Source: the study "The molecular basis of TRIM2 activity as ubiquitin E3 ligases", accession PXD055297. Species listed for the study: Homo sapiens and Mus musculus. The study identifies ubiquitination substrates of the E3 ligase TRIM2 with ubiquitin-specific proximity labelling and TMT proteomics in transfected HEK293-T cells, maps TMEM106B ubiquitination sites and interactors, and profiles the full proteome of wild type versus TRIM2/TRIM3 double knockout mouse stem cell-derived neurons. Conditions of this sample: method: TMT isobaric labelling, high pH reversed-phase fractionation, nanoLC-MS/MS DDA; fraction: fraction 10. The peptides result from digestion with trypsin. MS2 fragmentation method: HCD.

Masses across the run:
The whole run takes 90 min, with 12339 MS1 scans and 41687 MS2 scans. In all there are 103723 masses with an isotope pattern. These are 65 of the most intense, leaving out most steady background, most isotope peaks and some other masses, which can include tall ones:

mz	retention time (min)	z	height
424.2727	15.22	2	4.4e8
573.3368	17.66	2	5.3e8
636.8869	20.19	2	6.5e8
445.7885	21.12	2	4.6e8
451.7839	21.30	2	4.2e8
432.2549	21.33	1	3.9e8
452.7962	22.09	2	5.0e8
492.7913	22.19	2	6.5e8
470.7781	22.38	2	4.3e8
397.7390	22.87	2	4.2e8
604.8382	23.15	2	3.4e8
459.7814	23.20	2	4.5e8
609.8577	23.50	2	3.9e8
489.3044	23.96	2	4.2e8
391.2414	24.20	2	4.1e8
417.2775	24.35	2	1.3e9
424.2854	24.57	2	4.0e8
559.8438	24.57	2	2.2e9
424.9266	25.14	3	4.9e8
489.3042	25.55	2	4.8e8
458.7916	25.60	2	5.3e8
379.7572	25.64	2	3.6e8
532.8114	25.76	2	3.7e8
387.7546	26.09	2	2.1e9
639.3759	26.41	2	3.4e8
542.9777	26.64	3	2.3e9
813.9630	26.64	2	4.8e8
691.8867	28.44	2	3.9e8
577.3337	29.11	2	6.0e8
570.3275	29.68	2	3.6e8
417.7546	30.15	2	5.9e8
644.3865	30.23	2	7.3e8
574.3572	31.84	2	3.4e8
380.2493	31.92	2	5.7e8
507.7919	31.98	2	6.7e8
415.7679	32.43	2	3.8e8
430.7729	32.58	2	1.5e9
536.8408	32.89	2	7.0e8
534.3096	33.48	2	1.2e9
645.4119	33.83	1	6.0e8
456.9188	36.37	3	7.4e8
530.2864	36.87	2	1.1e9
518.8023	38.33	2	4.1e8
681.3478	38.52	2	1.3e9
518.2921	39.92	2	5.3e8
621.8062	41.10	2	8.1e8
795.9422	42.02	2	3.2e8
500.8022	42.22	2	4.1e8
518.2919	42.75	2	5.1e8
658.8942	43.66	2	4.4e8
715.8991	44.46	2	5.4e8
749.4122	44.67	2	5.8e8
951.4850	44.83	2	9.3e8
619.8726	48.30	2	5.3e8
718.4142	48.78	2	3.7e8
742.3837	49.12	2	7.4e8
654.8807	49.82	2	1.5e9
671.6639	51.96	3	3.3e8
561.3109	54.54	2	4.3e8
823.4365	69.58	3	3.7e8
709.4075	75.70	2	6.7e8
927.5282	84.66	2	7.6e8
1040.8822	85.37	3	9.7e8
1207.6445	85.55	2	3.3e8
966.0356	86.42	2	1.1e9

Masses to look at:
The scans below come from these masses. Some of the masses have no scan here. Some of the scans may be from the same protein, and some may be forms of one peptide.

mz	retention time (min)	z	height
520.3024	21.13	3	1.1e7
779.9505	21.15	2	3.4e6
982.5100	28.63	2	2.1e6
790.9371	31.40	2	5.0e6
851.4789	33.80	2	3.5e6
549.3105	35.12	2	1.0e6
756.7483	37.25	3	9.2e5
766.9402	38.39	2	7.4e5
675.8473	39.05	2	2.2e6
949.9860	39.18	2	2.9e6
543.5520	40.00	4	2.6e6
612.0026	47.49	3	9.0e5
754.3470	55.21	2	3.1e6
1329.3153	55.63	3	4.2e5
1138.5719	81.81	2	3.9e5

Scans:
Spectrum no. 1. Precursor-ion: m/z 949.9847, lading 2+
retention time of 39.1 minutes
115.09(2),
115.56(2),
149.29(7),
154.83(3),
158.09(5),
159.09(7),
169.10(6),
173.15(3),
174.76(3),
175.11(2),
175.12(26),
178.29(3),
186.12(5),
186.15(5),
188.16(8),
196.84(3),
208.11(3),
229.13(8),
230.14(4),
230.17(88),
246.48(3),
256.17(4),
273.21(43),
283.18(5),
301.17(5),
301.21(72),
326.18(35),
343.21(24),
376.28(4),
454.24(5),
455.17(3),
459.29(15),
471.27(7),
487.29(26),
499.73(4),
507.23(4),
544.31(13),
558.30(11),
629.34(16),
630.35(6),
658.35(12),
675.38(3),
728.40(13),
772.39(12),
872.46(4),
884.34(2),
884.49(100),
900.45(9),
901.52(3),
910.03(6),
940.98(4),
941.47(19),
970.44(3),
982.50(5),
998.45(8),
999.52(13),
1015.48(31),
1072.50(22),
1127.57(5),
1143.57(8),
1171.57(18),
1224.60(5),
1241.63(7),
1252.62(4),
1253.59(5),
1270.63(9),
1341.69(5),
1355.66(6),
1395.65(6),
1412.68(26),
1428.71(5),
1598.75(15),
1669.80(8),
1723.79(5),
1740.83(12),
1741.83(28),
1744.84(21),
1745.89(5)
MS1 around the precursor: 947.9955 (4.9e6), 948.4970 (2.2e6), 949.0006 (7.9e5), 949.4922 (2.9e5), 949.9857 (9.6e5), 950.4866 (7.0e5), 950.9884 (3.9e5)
Proposed sequence: (+229.16)-AWGNNQDGVVASQPAR - 0.99
Source protein: Synaptosomal-associated protein 25 (Snap25, P60879)
Peaks accounted for: y1-NH3 (158.09), imm W (159.09), internal PA (169.10), y1 (175.12), y2-NH3 (229.13), cleaved tag (230.17), internal GVV (256.17), a1 (273.21), b1 (301.21), y3-NH3 (326.18), y3 (343.21), y4-NH3 (454.24), a2 (459.29), y4 (471.27), b2 (487.29), b3 (544.31), y5 (558.30), y6 (629.34), a4 (630.35), b4 (658.35), y7 (728.40), b5 (772.39), a6 (872.46), y9 (884.49), b6 (900.45), precursor-H2O 2+ (940.98), precursor-NH3 2+ (941.47), y10-NH3 (982.50), b7-NH3 (998.45), y10 (999.52), b7 (1015.48), b8 (1072.50), y11 (1127.57), a9 (1143.57), b9 (1171.57), y12-NH3 (1224.60), y12 (1241.63), b10-H2O (1252.62), b10 (1270.63), y13 (1355.66), y14-NH3 (1395.65), y14 (1412.68), b12 (1428.71), y15 (1598.75)

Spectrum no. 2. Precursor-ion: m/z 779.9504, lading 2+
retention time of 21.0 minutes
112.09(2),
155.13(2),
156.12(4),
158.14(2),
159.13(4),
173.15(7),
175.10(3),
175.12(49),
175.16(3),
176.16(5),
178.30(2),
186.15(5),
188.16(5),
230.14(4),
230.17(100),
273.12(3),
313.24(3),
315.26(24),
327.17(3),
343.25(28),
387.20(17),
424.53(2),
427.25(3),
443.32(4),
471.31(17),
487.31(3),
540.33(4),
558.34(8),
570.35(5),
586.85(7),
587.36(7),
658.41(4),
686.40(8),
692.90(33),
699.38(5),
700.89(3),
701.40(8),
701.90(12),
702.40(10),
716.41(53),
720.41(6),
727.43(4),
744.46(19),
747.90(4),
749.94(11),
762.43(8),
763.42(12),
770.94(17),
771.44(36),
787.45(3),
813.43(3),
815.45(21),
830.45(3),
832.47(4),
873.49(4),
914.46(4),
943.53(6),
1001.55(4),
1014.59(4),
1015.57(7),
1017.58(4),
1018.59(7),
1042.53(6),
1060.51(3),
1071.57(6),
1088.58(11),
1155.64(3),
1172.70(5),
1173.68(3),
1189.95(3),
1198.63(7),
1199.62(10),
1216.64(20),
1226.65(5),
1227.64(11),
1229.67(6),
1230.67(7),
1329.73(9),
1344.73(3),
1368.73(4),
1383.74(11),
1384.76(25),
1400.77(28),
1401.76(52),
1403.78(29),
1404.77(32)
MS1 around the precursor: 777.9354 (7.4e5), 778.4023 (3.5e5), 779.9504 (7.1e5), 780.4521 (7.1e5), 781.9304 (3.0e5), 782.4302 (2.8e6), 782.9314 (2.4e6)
Proposed sequence: (+229.16)-IQSQEK(+229.16)PDR - 0.99
Source protein: Aspartate--tRNA ligase, cytoplasmic (Dars1, Q922B2)
Peaks accounted for: imm R-NH3 (112.09), y1 (175.12), cleaved tag (230.17), y2-NH3 (273.12), a1 (315.26), b1 (343.25), y3 (387.20), a2 (443.32), b2 (471.31), internal EK(+229.16) (487.31), b3-H2O (540.33), b3 (558.34), internal K(+229.16)PD (570.35), b6 2+ (586.85), b6 2+ isotope (587.36), a4 (658.41), b4 (686.40), b8 2+ (692.90), internal EK(+229.16)PD (699.38), internal SQEK(+229.16) (702.40), y4-NH3 (727.43), y4 (744.46), precursor-H2O 2+ (770.94), precursor-NH3 2+ (771.44), a5 (787.45), b5 (815.45), y5 (873.49), y6 (1001.55), y7-NH3 (1071.57), y7 (1088.58), b6 (1172.70), y8-H2O (1198.63), y8-NH3 (1199.62), y8 (1216.64)

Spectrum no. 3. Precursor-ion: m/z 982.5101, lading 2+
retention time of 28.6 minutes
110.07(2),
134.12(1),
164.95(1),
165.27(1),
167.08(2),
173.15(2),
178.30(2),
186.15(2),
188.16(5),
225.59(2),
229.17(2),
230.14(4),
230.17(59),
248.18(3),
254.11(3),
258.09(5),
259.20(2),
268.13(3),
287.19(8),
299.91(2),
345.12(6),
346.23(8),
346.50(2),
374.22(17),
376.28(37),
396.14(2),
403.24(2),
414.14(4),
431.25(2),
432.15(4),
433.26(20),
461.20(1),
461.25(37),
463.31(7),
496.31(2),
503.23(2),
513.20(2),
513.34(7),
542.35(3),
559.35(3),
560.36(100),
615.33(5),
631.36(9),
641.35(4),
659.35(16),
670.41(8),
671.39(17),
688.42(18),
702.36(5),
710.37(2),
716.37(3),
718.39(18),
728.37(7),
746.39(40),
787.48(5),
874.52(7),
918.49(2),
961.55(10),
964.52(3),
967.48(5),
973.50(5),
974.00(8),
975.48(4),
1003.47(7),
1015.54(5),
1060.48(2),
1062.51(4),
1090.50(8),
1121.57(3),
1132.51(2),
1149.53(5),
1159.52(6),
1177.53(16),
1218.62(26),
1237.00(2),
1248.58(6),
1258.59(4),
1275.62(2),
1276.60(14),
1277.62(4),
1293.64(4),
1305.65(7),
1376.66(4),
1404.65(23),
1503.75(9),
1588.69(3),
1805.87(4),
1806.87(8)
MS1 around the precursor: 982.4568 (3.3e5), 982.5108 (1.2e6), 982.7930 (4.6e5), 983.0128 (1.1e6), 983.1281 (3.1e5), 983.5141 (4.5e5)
Proposed sequence: (+229.16)-GSSPTSPC(+57.02)SSVQPSK(+229.16) - 0.99
Source protein: Double-stranded RNA-binding protein Staufen homolog 2 (Stau2, Q8CJ67)
Peaks accounted for: cleaved tag (230.17), internal PC(+57.02) (258.09), a1 (259.20), b1 (287.19), internal SPC(+57.02) (345.12), a2 (346.23), b2 (374.22), y1 (376.28), internal SPC(+57.02)S (432.15), a3 (433.26), b3 (461.25), y2 (463.31), y3-H2O (542.35), y3 (560.36), a5 (631.36), b5-H2O (641.35), b5 (659.35), y4-H2O (670.41), y4-NH3 (671.39), y4 (688.42), a6 (718.39), b6-H2O (728.37), b6 (746.39), y5 (787.48), y6 (874.52), y7 (961.55), precursor-H2O 2+ (973.50), precursor-NH3 2+ (974.00), b8 (1003.47), a9 (1062.51), b9 (1090.50), y8 (1121.57), b10-H2O (1159.52), b10 (1177.53), y9 (1218.62), b11-H2O (1258.59), b11 (1276.60), y10 (1305.65), a12 (1376.66), b12 (1404.65), y12 (1503.75)

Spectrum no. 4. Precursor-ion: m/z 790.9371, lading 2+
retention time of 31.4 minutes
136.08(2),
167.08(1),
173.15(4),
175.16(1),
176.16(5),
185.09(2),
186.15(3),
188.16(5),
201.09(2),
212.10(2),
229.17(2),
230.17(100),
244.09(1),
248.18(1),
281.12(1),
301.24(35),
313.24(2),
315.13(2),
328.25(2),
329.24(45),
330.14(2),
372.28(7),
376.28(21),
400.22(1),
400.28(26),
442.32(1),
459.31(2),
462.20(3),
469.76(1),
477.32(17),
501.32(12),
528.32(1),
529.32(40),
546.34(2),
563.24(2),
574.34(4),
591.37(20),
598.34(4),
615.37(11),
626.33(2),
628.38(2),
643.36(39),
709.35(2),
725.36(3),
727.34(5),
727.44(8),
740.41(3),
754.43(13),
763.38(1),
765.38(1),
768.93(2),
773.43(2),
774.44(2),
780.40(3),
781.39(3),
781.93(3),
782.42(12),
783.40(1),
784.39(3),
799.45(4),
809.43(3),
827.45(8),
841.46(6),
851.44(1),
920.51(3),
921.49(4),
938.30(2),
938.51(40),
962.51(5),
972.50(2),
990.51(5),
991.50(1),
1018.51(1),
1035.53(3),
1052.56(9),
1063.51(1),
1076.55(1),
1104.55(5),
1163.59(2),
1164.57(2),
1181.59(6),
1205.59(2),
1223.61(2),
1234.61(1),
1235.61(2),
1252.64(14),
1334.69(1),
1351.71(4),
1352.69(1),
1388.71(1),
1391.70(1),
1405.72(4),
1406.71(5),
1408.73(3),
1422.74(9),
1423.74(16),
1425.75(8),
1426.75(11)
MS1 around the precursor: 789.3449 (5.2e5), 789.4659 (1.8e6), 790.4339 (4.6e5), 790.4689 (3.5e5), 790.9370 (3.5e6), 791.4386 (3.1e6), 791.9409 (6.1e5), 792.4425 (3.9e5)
Proposed sequence: (+229.16)-VAENPSYNTK(+229.16) - 0.99
Source protein: DNA ligase 3 (Lig3, P97386)
Peaks accounted for: imm Y (136.08), internal PS-H2O (167.08), internal PS (185.09), internal AE (201.09), internal NP (212.10), cleaved tag (230.17), internal EN (244.09), a1 (301.24), internal AEN (315.13), b1 (329.24), a2 (372.28), y1 (376.28), b2 (400.28), y2-H2O (459.31), internal NPSY (462.20), y6 2+ (469.76), y2 (477.32), a3 (501.32), b3 (529.32), internal PSYNT (563.24), y3-NH3 (574.34), y3 (591.37), a4 (615.37), b4-NH3 (626.33), b4 (643.36), b5 (740.41), y4 (754.43), precursor-H2O 2+ (781.93), precursor-NH3 2+ (782.42), a6 (799.45), b6-H2O (809.43), b6 (827.45), y5 (841.46), y6-H2O (920.51), y6-NH3 (921.49), y6 (938.51), a7 (962.51), b7-H2O (972.50), b7 (990.51), y7-NH3 (1035.53), y7 (1052.56), b8 (1104.55), y8-H2O (1163.59), y8-NH3 (1164.57), y8 (1181.59), b9 (1205.59), y9-NH3 (1235.61), y9 (1252.64)

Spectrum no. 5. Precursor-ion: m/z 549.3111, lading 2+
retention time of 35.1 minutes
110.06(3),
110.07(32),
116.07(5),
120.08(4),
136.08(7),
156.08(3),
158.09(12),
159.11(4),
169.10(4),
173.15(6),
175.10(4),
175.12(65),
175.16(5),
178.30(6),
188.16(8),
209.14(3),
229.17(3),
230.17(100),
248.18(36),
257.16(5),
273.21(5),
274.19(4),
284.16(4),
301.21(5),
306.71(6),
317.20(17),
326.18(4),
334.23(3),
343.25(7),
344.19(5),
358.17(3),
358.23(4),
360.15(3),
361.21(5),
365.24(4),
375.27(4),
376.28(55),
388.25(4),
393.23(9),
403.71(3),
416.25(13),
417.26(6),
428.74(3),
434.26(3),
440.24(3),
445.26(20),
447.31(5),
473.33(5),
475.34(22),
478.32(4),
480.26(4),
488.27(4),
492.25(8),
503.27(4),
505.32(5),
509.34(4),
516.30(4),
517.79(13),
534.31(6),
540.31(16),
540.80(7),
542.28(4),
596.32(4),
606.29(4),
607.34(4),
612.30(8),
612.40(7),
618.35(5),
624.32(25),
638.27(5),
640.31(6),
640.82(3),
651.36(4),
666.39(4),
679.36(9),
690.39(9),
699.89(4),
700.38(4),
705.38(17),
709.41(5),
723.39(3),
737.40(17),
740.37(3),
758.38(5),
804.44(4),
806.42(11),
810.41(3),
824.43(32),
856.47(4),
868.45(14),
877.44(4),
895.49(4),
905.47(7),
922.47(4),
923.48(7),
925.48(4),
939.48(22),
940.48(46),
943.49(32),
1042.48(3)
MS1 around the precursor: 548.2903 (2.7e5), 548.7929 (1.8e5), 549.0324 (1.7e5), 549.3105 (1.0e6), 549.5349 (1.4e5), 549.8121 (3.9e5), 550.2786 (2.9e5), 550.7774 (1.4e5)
Proposed sequence: (+229.16)-YSGSLSVR - 0.95
Source protein: Ubinuclein-1 (Ubn1, Q4G0F8)
Peaks accounted for: imm Y (136.08), y1-NH3 (158.09), y1 (175.12), cleaved tag (230.17), y2-NH3 (257.16), y2 (274.19), y3-NH3 (344.19), y3 (361.21), a1 (365.24), b1 (393.23), b2 (480.26), precursor-H2O 2+ (540.31), precursor-NH3 2+ (540.80), a4 (596.32), y6 (618.35), b4 (624.32), y7 (705.38), a5 (709.41), b5 (737.40), b6-H2O (806.42), b6 (824.43), b7-H2O (905.47)

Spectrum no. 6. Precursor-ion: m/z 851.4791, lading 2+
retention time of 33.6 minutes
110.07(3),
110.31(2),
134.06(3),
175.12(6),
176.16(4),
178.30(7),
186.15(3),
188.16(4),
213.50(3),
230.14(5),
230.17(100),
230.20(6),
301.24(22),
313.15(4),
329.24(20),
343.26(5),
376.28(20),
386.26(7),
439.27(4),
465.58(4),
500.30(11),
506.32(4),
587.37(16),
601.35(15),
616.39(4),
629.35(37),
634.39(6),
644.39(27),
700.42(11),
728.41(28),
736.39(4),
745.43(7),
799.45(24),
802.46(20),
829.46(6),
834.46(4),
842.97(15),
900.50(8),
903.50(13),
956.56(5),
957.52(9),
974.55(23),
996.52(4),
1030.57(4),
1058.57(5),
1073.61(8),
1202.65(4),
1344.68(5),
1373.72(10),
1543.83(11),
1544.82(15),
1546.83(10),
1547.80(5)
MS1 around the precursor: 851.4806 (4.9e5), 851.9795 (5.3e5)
Proposed sequence: (+229.16)-VGNEVATGTGPNK(+229.16) - 0.99
Source protein: Double-stranded RNA-binding protein Staufen homolog 2 (Stau2, Q8CJ67)
Peaks accounted for: cleaved tag (230.17), a1 (301.24), internal GTGP (313.15), b1 (329.24), y1 (376.28), b2 (386.26), b3 (500.30), y3 (587.37), a4 (601.35), b4 (629.35), y4 (644.39), a5 (700.42), b5 (728.41), y5 (745.43), b6 (799.45), y6 (802.46), precursor-NH3 2+ (842.97), b7 (900.50), y7 (903.50), b8 (957.52), y8 (974.55), a9 (1030.57), b9 (1058.57), y9 (1073.61), y10 (1202.65), y12 (1373.72)

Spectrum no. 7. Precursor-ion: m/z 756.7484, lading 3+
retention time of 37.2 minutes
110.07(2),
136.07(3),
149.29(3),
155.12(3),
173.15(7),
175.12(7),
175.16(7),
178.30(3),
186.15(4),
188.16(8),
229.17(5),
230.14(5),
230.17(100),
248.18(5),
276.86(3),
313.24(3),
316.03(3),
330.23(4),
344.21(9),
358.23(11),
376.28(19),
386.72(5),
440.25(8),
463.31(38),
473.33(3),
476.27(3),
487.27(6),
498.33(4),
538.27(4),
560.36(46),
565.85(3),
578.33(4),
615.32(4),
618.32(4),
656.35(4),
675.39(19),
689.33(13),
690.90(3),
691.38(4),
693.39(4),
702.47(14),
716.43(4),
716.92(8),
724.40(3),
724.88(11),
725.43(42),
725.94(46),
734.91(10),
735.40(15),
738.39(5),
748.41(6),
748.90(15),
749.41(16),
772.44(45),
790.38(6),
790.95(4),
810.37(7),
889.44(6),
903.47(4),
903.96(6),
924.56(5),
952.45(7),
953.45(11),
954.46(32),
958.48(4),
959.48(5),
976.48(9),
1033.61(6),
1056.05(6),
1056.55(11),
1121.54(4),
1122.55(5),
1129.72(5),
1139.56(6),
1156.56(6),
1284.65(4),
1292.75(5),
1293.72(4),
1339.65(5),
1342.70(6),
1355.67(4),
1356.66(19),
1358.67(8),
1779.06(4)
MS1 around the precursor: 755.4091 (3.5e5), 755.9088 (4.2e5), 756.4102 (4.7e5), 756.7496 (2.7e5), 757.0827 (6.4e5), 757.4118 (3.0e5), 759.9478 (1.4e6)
Proposed sequence: (+229.16)-QESDTVSYK(+229.16)PPDSK(+229.16) - 0.99
Source protein: Testis-expressed protein 2 (Tex2, Q6ZPJ0)
Peaks accounted for: imm Y (136.07), cleaved tag (230.17), a1 (330.23), b1 (358.23), y1 (376.28), y5 2+ (386.72), y2 (463.31), b2 (487.27), y3 (578.33), y4 (675.39), b4 (689.33), b9 2+ (748.90), b9 2+ isotope (749.41), y5 (772.44), b5 (790.38), b6 (889.44), b12 2+ (903.47), b7-H2O (958.48), b7-H2O isotope (959.48), b7 (976.48), b8-H2O (1121.54), b8-H2O isotope (1122.55), y7 (1292.75)

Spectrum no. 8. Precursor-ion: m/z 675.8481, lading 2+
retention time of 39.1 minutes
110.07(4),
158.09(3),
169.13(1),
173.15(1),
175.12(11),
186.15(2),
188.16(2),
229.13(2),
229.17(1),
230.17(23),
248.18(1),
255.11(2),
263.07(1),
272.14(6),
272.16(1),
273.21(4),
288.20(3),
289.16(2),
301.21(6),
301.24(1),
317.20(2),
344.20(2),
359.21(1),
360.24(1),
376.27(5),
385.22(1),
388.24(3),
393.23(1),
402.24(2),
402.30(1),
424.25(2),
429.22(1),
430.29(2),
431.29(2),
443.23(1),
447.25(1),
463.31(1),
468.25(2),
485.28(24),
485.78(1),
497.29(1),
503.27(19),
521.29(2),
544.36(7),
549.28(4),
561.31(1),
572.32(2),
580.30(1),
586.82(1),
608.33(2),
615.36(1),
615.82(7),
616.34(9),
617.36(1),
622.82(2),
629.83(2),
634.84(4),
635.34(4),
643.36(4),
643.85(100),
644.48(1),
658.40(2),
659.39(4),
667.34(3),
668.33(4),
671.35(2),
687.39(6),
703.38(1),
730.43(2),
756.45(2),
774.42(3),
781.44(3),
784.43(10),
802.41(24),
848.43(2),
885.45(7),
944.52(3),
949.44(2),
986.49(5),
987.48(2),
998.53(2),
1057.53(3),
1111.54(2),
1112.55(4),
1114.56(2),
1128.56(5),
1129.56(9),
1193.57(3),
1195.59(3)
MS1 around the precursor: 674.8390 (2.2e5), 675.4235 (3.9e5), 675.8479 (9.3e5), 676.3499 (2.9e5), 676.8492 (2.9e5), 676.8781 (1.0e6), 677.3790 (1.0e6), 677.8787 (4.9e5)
Proposed sequence: (+229.16)-ASDLADM(+15.99)INR - 0.99
Source protein: DNA ligase 3 (Lig3, P97386)
Peaks accounted for: y1-NH3 (158.09), y1 (175.12), cleaved tag (230.17), y2-NH3 (272.14), a1 (273.21), y2 (289.16), b1 (301.21), a2 (360.24), y3-NH3 (385.22), b2 (388.24), y3 (402.24), y4-CH4SO (485.28), b3 (503.27), y4 (549.28), precursor-CH4SO 2+ (643.85), a5 (659.39), y6-CH4SO (671.35), b5 (687.39), a6 (774.42), y7-CH4SO (784.43), b6 (802.41), y7 (848.43), b7-CH4SO (885.45), b7 (949.44), y9-CH4SO (986.49), b8-CH4SO (998.53)

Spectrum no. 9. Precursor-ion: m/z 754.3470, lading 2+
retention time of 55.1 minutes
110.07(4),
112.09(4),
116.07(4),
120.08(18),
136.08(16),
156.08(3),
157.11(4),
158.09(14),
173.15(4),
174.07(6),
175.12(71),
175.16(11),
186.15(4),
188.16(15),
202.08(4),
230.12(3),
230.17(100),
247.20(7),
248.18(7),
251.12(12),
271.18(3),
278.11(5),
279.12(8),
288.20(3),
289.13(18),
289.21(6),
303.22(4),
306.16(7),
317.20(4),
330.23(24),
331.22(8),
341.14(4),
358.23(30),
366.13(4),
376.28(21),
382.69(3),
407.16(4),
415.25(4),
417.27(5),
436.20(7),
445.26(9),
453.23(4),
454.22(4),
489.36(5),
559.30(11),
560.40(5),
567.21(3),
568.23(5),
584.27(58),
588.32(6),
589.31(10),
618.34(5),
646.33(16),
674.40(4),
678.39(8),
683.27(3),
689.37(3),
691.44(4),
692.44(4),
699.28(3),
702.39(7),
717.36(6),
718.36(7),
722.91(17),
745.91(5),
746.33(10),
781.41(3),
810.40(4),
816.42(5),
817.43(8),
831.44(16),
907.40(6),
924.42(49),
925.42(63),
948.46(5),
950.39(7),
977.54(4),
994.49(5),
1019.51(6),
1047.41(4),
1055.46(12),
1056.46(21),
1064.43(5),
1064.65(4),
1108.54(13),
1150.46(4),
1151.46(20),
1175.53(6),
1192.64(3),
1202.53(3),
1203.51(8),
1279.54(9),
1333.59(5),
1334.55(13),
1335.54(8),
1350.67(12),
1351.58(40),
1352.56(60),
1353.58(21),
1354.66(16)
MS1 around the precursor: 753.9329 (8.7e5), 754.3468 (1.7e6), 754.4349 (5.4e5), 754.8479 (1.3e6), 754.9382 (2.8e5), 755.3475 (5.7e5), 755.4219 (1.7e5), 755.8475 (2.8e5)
Proposed sequence: (+229.16)-QSNSYDMFMR - 0.99
Source protein: Aspartate--tRNA ligase, cytoplasmic (Dars1, Q922B2)
Peaks accounted for: imm R-NH3 (112.09), imm F (120.08), imm Y (136.08), y1-H2O (157.11), y1-NH3 (158.09), y1 (175.12), cleaved tag (230.17), y2-NH3 (289.13), y2 (306.16), a1 (330.23), y5-H2O 2+ (341.14), b1 (358.23), internal SYD (366.13), a2 (417.27), y3-NH3 (436.20), b2 (445.26), y3 (453.23), b3 (559.30), y9-NH3 2+ (567.21), y4 (584.27), a4 (618.34), b4 (646.33), y5 (699.28), b6-NH3 (907.40), b6 (924.42), b7 (1055.46), y9 (1150.46), b8 (1202.53), b9 (1333.59)
Probable co-eluting peptide: (+229.16)-TQEEVMALK(+229.16) (2+, m/z 753.93): y1 (376.28), y2 (489.36), y3 (560.40), b3 (588.32), y4 (691.44), b4 (717.36), b5 (816.42)

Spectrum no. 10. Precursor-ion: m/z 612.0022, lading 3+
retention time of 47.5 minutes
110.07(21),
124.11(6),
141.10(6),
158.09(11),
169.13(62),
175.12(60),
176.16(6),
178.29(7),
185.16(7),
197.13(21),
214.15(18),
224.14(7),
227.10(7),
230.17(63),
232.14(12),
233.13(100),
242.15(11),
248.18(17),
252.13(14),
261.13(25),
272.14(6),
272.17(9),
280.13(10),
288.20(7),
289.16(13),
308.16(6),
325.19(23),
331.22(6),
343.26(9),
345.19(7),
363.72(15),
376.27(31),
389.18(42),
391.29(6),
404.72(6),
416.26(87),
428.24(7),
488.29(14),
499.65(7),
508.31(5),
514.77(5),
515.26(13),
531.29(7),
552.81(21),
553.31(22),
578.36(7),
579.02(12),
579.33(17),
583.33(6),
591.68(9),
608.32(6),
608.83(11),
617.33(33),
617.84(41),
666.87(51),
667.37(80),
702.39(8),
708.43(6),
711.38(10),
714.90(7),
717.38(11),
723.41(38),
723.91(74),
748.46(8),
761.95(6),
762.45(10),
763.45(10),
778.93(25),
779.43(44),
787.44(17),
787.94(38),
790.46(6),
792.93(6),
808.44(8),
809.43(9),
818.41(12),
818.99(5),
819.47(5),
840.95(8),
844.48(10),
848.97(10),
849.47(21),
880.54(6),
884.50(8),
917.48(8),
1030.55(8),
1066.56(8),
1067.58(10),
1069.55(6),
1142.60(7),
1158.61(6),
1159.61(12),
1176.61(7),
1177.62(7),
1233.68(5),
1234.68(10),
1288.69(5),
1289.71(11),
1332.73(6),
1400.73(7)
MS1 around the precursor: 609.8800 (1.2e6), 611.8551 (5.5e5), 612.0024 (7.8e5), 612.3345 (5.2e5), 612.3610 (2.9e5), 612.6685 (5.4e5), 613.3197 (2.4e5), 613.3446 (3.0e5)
Proposed sequence: M(+15.99)LQLVEESK(+229.16)DAGIR - 0.99
Source protein: Synaptosomal-associated protein 25 (Snap25, P60879)
Peaks accounted for: y1-NH3 (158.09), y1 (175.12), b2-CH4SO (197.13), cleaved tag (230.17), a2 (233.13), internal AGI (242.15), b2 (261.13), y2 (288.20), b3-CH4SO (325.19), b3 (389.18), y4 (416.26), y7 2+ (488.29), y5 (531.29), y8 2+ (552.81), y8 2+ isotope (553.31), b5-H2O (583.33), y9-H2O 2+ (608.32), y9 2+ (617.33), y9 2+ isotope (617.84), y10 2+ (666.87), y10 2+ isotope (667.37), y11-NH3 2+ (714.90), y11 2+ (723.41), y12-NH3 2+ (778.93), y12-NH3 2+ isotope (779.43), y12 2+ (787.44), y10 (1332.73), b10-H2O (1400.73)

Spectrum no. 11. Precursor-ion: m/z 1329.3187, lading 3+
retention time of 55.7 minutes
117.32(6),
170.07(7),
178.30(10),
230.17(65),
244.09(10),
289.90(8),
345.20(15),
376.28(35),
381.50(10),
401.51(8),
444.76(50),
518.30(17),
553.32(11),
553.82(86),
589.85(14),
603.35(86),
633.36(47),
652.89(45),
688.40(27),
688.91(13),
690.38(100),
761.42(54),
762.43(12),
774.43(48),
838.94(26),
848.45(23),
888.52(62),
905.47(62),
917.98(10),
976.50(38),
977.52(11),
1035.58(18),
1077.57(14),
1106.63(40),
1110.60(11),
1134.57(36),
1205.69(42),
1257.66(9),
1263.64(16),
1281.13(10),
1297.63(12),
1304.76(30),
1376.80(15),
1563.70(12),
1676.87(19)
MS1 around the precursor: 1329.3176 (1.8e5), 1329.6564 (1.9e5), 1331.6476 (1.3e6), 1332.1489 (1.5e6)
Proposed sequence: (+229.16)-DK(+229.16)ADFAVVAGDEASPTTGGSSGENEGTAGSAGPC(+57.02)K(+229.16) with an M+1 precursor - 0.98
Source protein: DNA ligase 3 (Lig3, P97386)
Peaks accounted for: cleaved tag (230.17), internal EN (244.09), b1 (345.20), y1 (376.28), b4 2+ (444.76), b5 2+ (518.30), b6 2+ (553.82), b7 2+ (603.35), y3 (633.36), b8 2+ (652.89), b9 2+ (688.40), y4 (690.38), y5 (761.42), b11 2+ (774.43), b12 2+ (838.94), y6 (848.45), b4 (888.52), y7 (905.47), b14 2+ (917.98), y8 (976.50), b5 (1035.58), y9 (1077.57), b6 (1106.63), y10 (1134.57), b7 (1205.69), b8 (1304.76), y14 (1563.70), b12 (1676.87)

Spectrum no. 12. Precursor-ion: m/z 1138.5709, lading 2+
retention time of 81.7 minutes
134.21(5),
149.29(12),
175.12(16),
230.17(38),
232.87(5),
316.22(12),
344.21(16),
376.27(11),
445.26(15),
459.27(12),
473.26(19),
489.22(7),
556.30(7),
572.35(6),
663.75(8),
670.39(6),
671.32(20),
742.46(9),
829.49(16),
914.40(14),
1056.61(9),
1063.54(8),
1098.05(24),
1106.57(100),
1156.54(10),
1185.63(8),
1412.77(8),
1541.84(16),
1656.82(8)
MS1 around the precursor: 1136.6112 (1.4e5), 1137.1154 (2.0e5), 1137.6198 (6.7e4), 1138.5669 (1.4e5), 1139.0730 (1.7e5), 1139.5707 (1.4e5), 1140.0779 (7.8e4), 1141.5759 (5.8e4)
Proposed sequence: (+229.16)-NEM(+15.99)DENLEQVSGIIGNLR - 0.99
Source protein: Synaptosomal-associated protein 25 (Snap25, P60879)
Peaks accounted for: y1 (175.12), cleaved tag (230.17), a1 (316.22), b1 (344.21), a2 (445.26), y4 (459.27), b2 (473.26), y5 (572.35), b4-CH4SO (671.32), y7 (742.46), y8 (829.49), y10 (1056.61), precursor-CH4SO 2+ (1106.57), y13 (1412.77), y14 (1541.84)

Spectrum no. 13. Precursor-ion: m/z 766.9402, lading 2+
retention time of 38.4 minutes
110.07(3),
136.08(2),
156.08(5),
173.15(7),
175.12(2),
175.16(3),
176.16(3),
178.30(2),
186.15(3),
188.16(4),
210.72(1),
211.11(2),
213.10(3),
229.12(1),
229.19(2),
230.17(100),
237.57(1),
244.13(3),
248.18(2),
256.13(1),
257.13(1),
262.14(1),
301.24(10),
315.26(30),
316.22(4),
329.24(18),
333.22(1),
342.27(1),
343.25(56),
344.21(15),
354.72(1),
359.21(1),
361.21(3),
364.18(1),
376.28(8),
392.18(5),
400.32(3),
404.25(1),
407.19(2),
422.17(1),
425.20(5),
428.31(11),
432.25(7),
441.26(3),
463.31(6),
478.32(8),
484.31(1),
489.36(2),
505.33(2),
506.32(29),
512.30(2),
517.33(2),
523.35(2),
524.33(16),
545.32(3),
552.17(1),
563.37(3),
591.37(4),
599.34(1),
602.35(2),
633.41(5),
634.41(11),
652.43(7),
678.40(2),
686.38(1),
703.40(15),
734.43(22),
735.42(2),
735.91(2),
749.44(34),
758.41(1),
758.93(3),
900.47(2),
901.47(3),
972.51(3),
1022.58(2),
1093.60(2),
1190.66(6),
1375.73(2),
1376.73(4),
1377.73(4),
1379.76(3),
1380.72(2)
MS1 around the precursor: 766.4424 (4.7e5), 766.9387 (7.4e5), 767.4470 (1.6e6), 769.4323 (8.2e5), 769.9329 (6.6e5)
Proposed sequence: (+229.16)-NPASSVDAVSK(+229.16) - 0.75
Source protein: Ubinuclein-1 (Ubn1, Q4G0F8), if the peptide is right
Peaks accounted for: cleaved tag (230.17), a1 (316.22), b1 (344.21), y1 (376.28), b2 (441.26), y2 (463.31), a3 (484.31), b3 (512.30), b4 (599.34), y4 (633.41), b5 (686.38), precursor-NH3 2+ (758.41), b7 (900.47)

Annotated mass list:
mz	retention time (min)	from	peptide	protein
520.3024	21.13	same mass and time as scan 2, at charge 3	(+229.16)-IQSQEK(+229.16)PDR	Dars1
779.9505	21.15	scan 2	(+229.16)-IQSQEK(+229.16)PDR	Dars1
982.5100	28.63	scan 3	(+229.16)-GSSPTSPC(+57.02)SSVQPSK(+229.16)	Stau2
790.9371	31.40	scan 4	(+229.16)-VAENPSYNTK(+229.16)	Lig3
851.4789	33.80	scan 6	(+229.16)-VGNEVATGTGPNK(+229.16)	Stau2
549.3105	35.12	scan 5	(+229.16)-YSGSLSVR	Ubn1
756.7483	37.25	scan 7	(+229.16)-QESDTVSYK(+229.16)PPDSK(+229.16)	Tex2
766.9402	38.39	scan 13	(+229.16)-NPASSVDAVSK(+229.16) (uncertain)	Ubn1, if the peptide is right
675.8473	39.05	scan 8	(+229.16)-ASDLADM(+15.99)INR	Lig3
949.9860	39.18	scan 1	(+229.16)-AWGNNQDGVVASQPAR	Snap25
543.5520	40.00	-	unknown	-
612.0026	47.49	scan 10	M(+15.99)LQLVEESK(+229.16)DAGIR	Snap25
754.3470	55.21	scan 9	(+229.16)-QSNSYDMFMR	Dars1
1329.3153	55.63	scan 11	(+229.16)-DK(+229.16)ADFAVVAGDEASPTTGGSSGENEGTAGSAGPC(+57.02)K(+229.16) with an M+1 precursor	Lig3
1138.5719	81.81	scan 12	(+229.16)-NEM(+15.99)DENLEQVSGIIGNLR	Snap25

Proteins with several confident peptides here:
- Scans 1, 10 and 12: 3 peptides of Synaptosomal-associated protein 25 (Snap25, P60879). These scans cover residues 32-45, 104-119 and 144-161 of its 206 residues.
- Scans 2 and 9: 2 peptides of Aspartate--tRNA ligase, cytoplasmic (Dars1, Q922B2). These scans cover residues 35-43 and 412-421 of its 501 residues.
- Scans 3 and 6: 2 peptides of Double-stranded RNA-binding protein Staufen homolog 2 (Stau2, Q8CJ67). These scans cover residues 346-358 and 484-498 of its 570 residues.
- Scans 4, 8 and 11: 3 peptides of DNA ligase 3 (Lig3, P97386). These scans cover residues 275-284, 644-653 and 839-873 of its 1015 residues.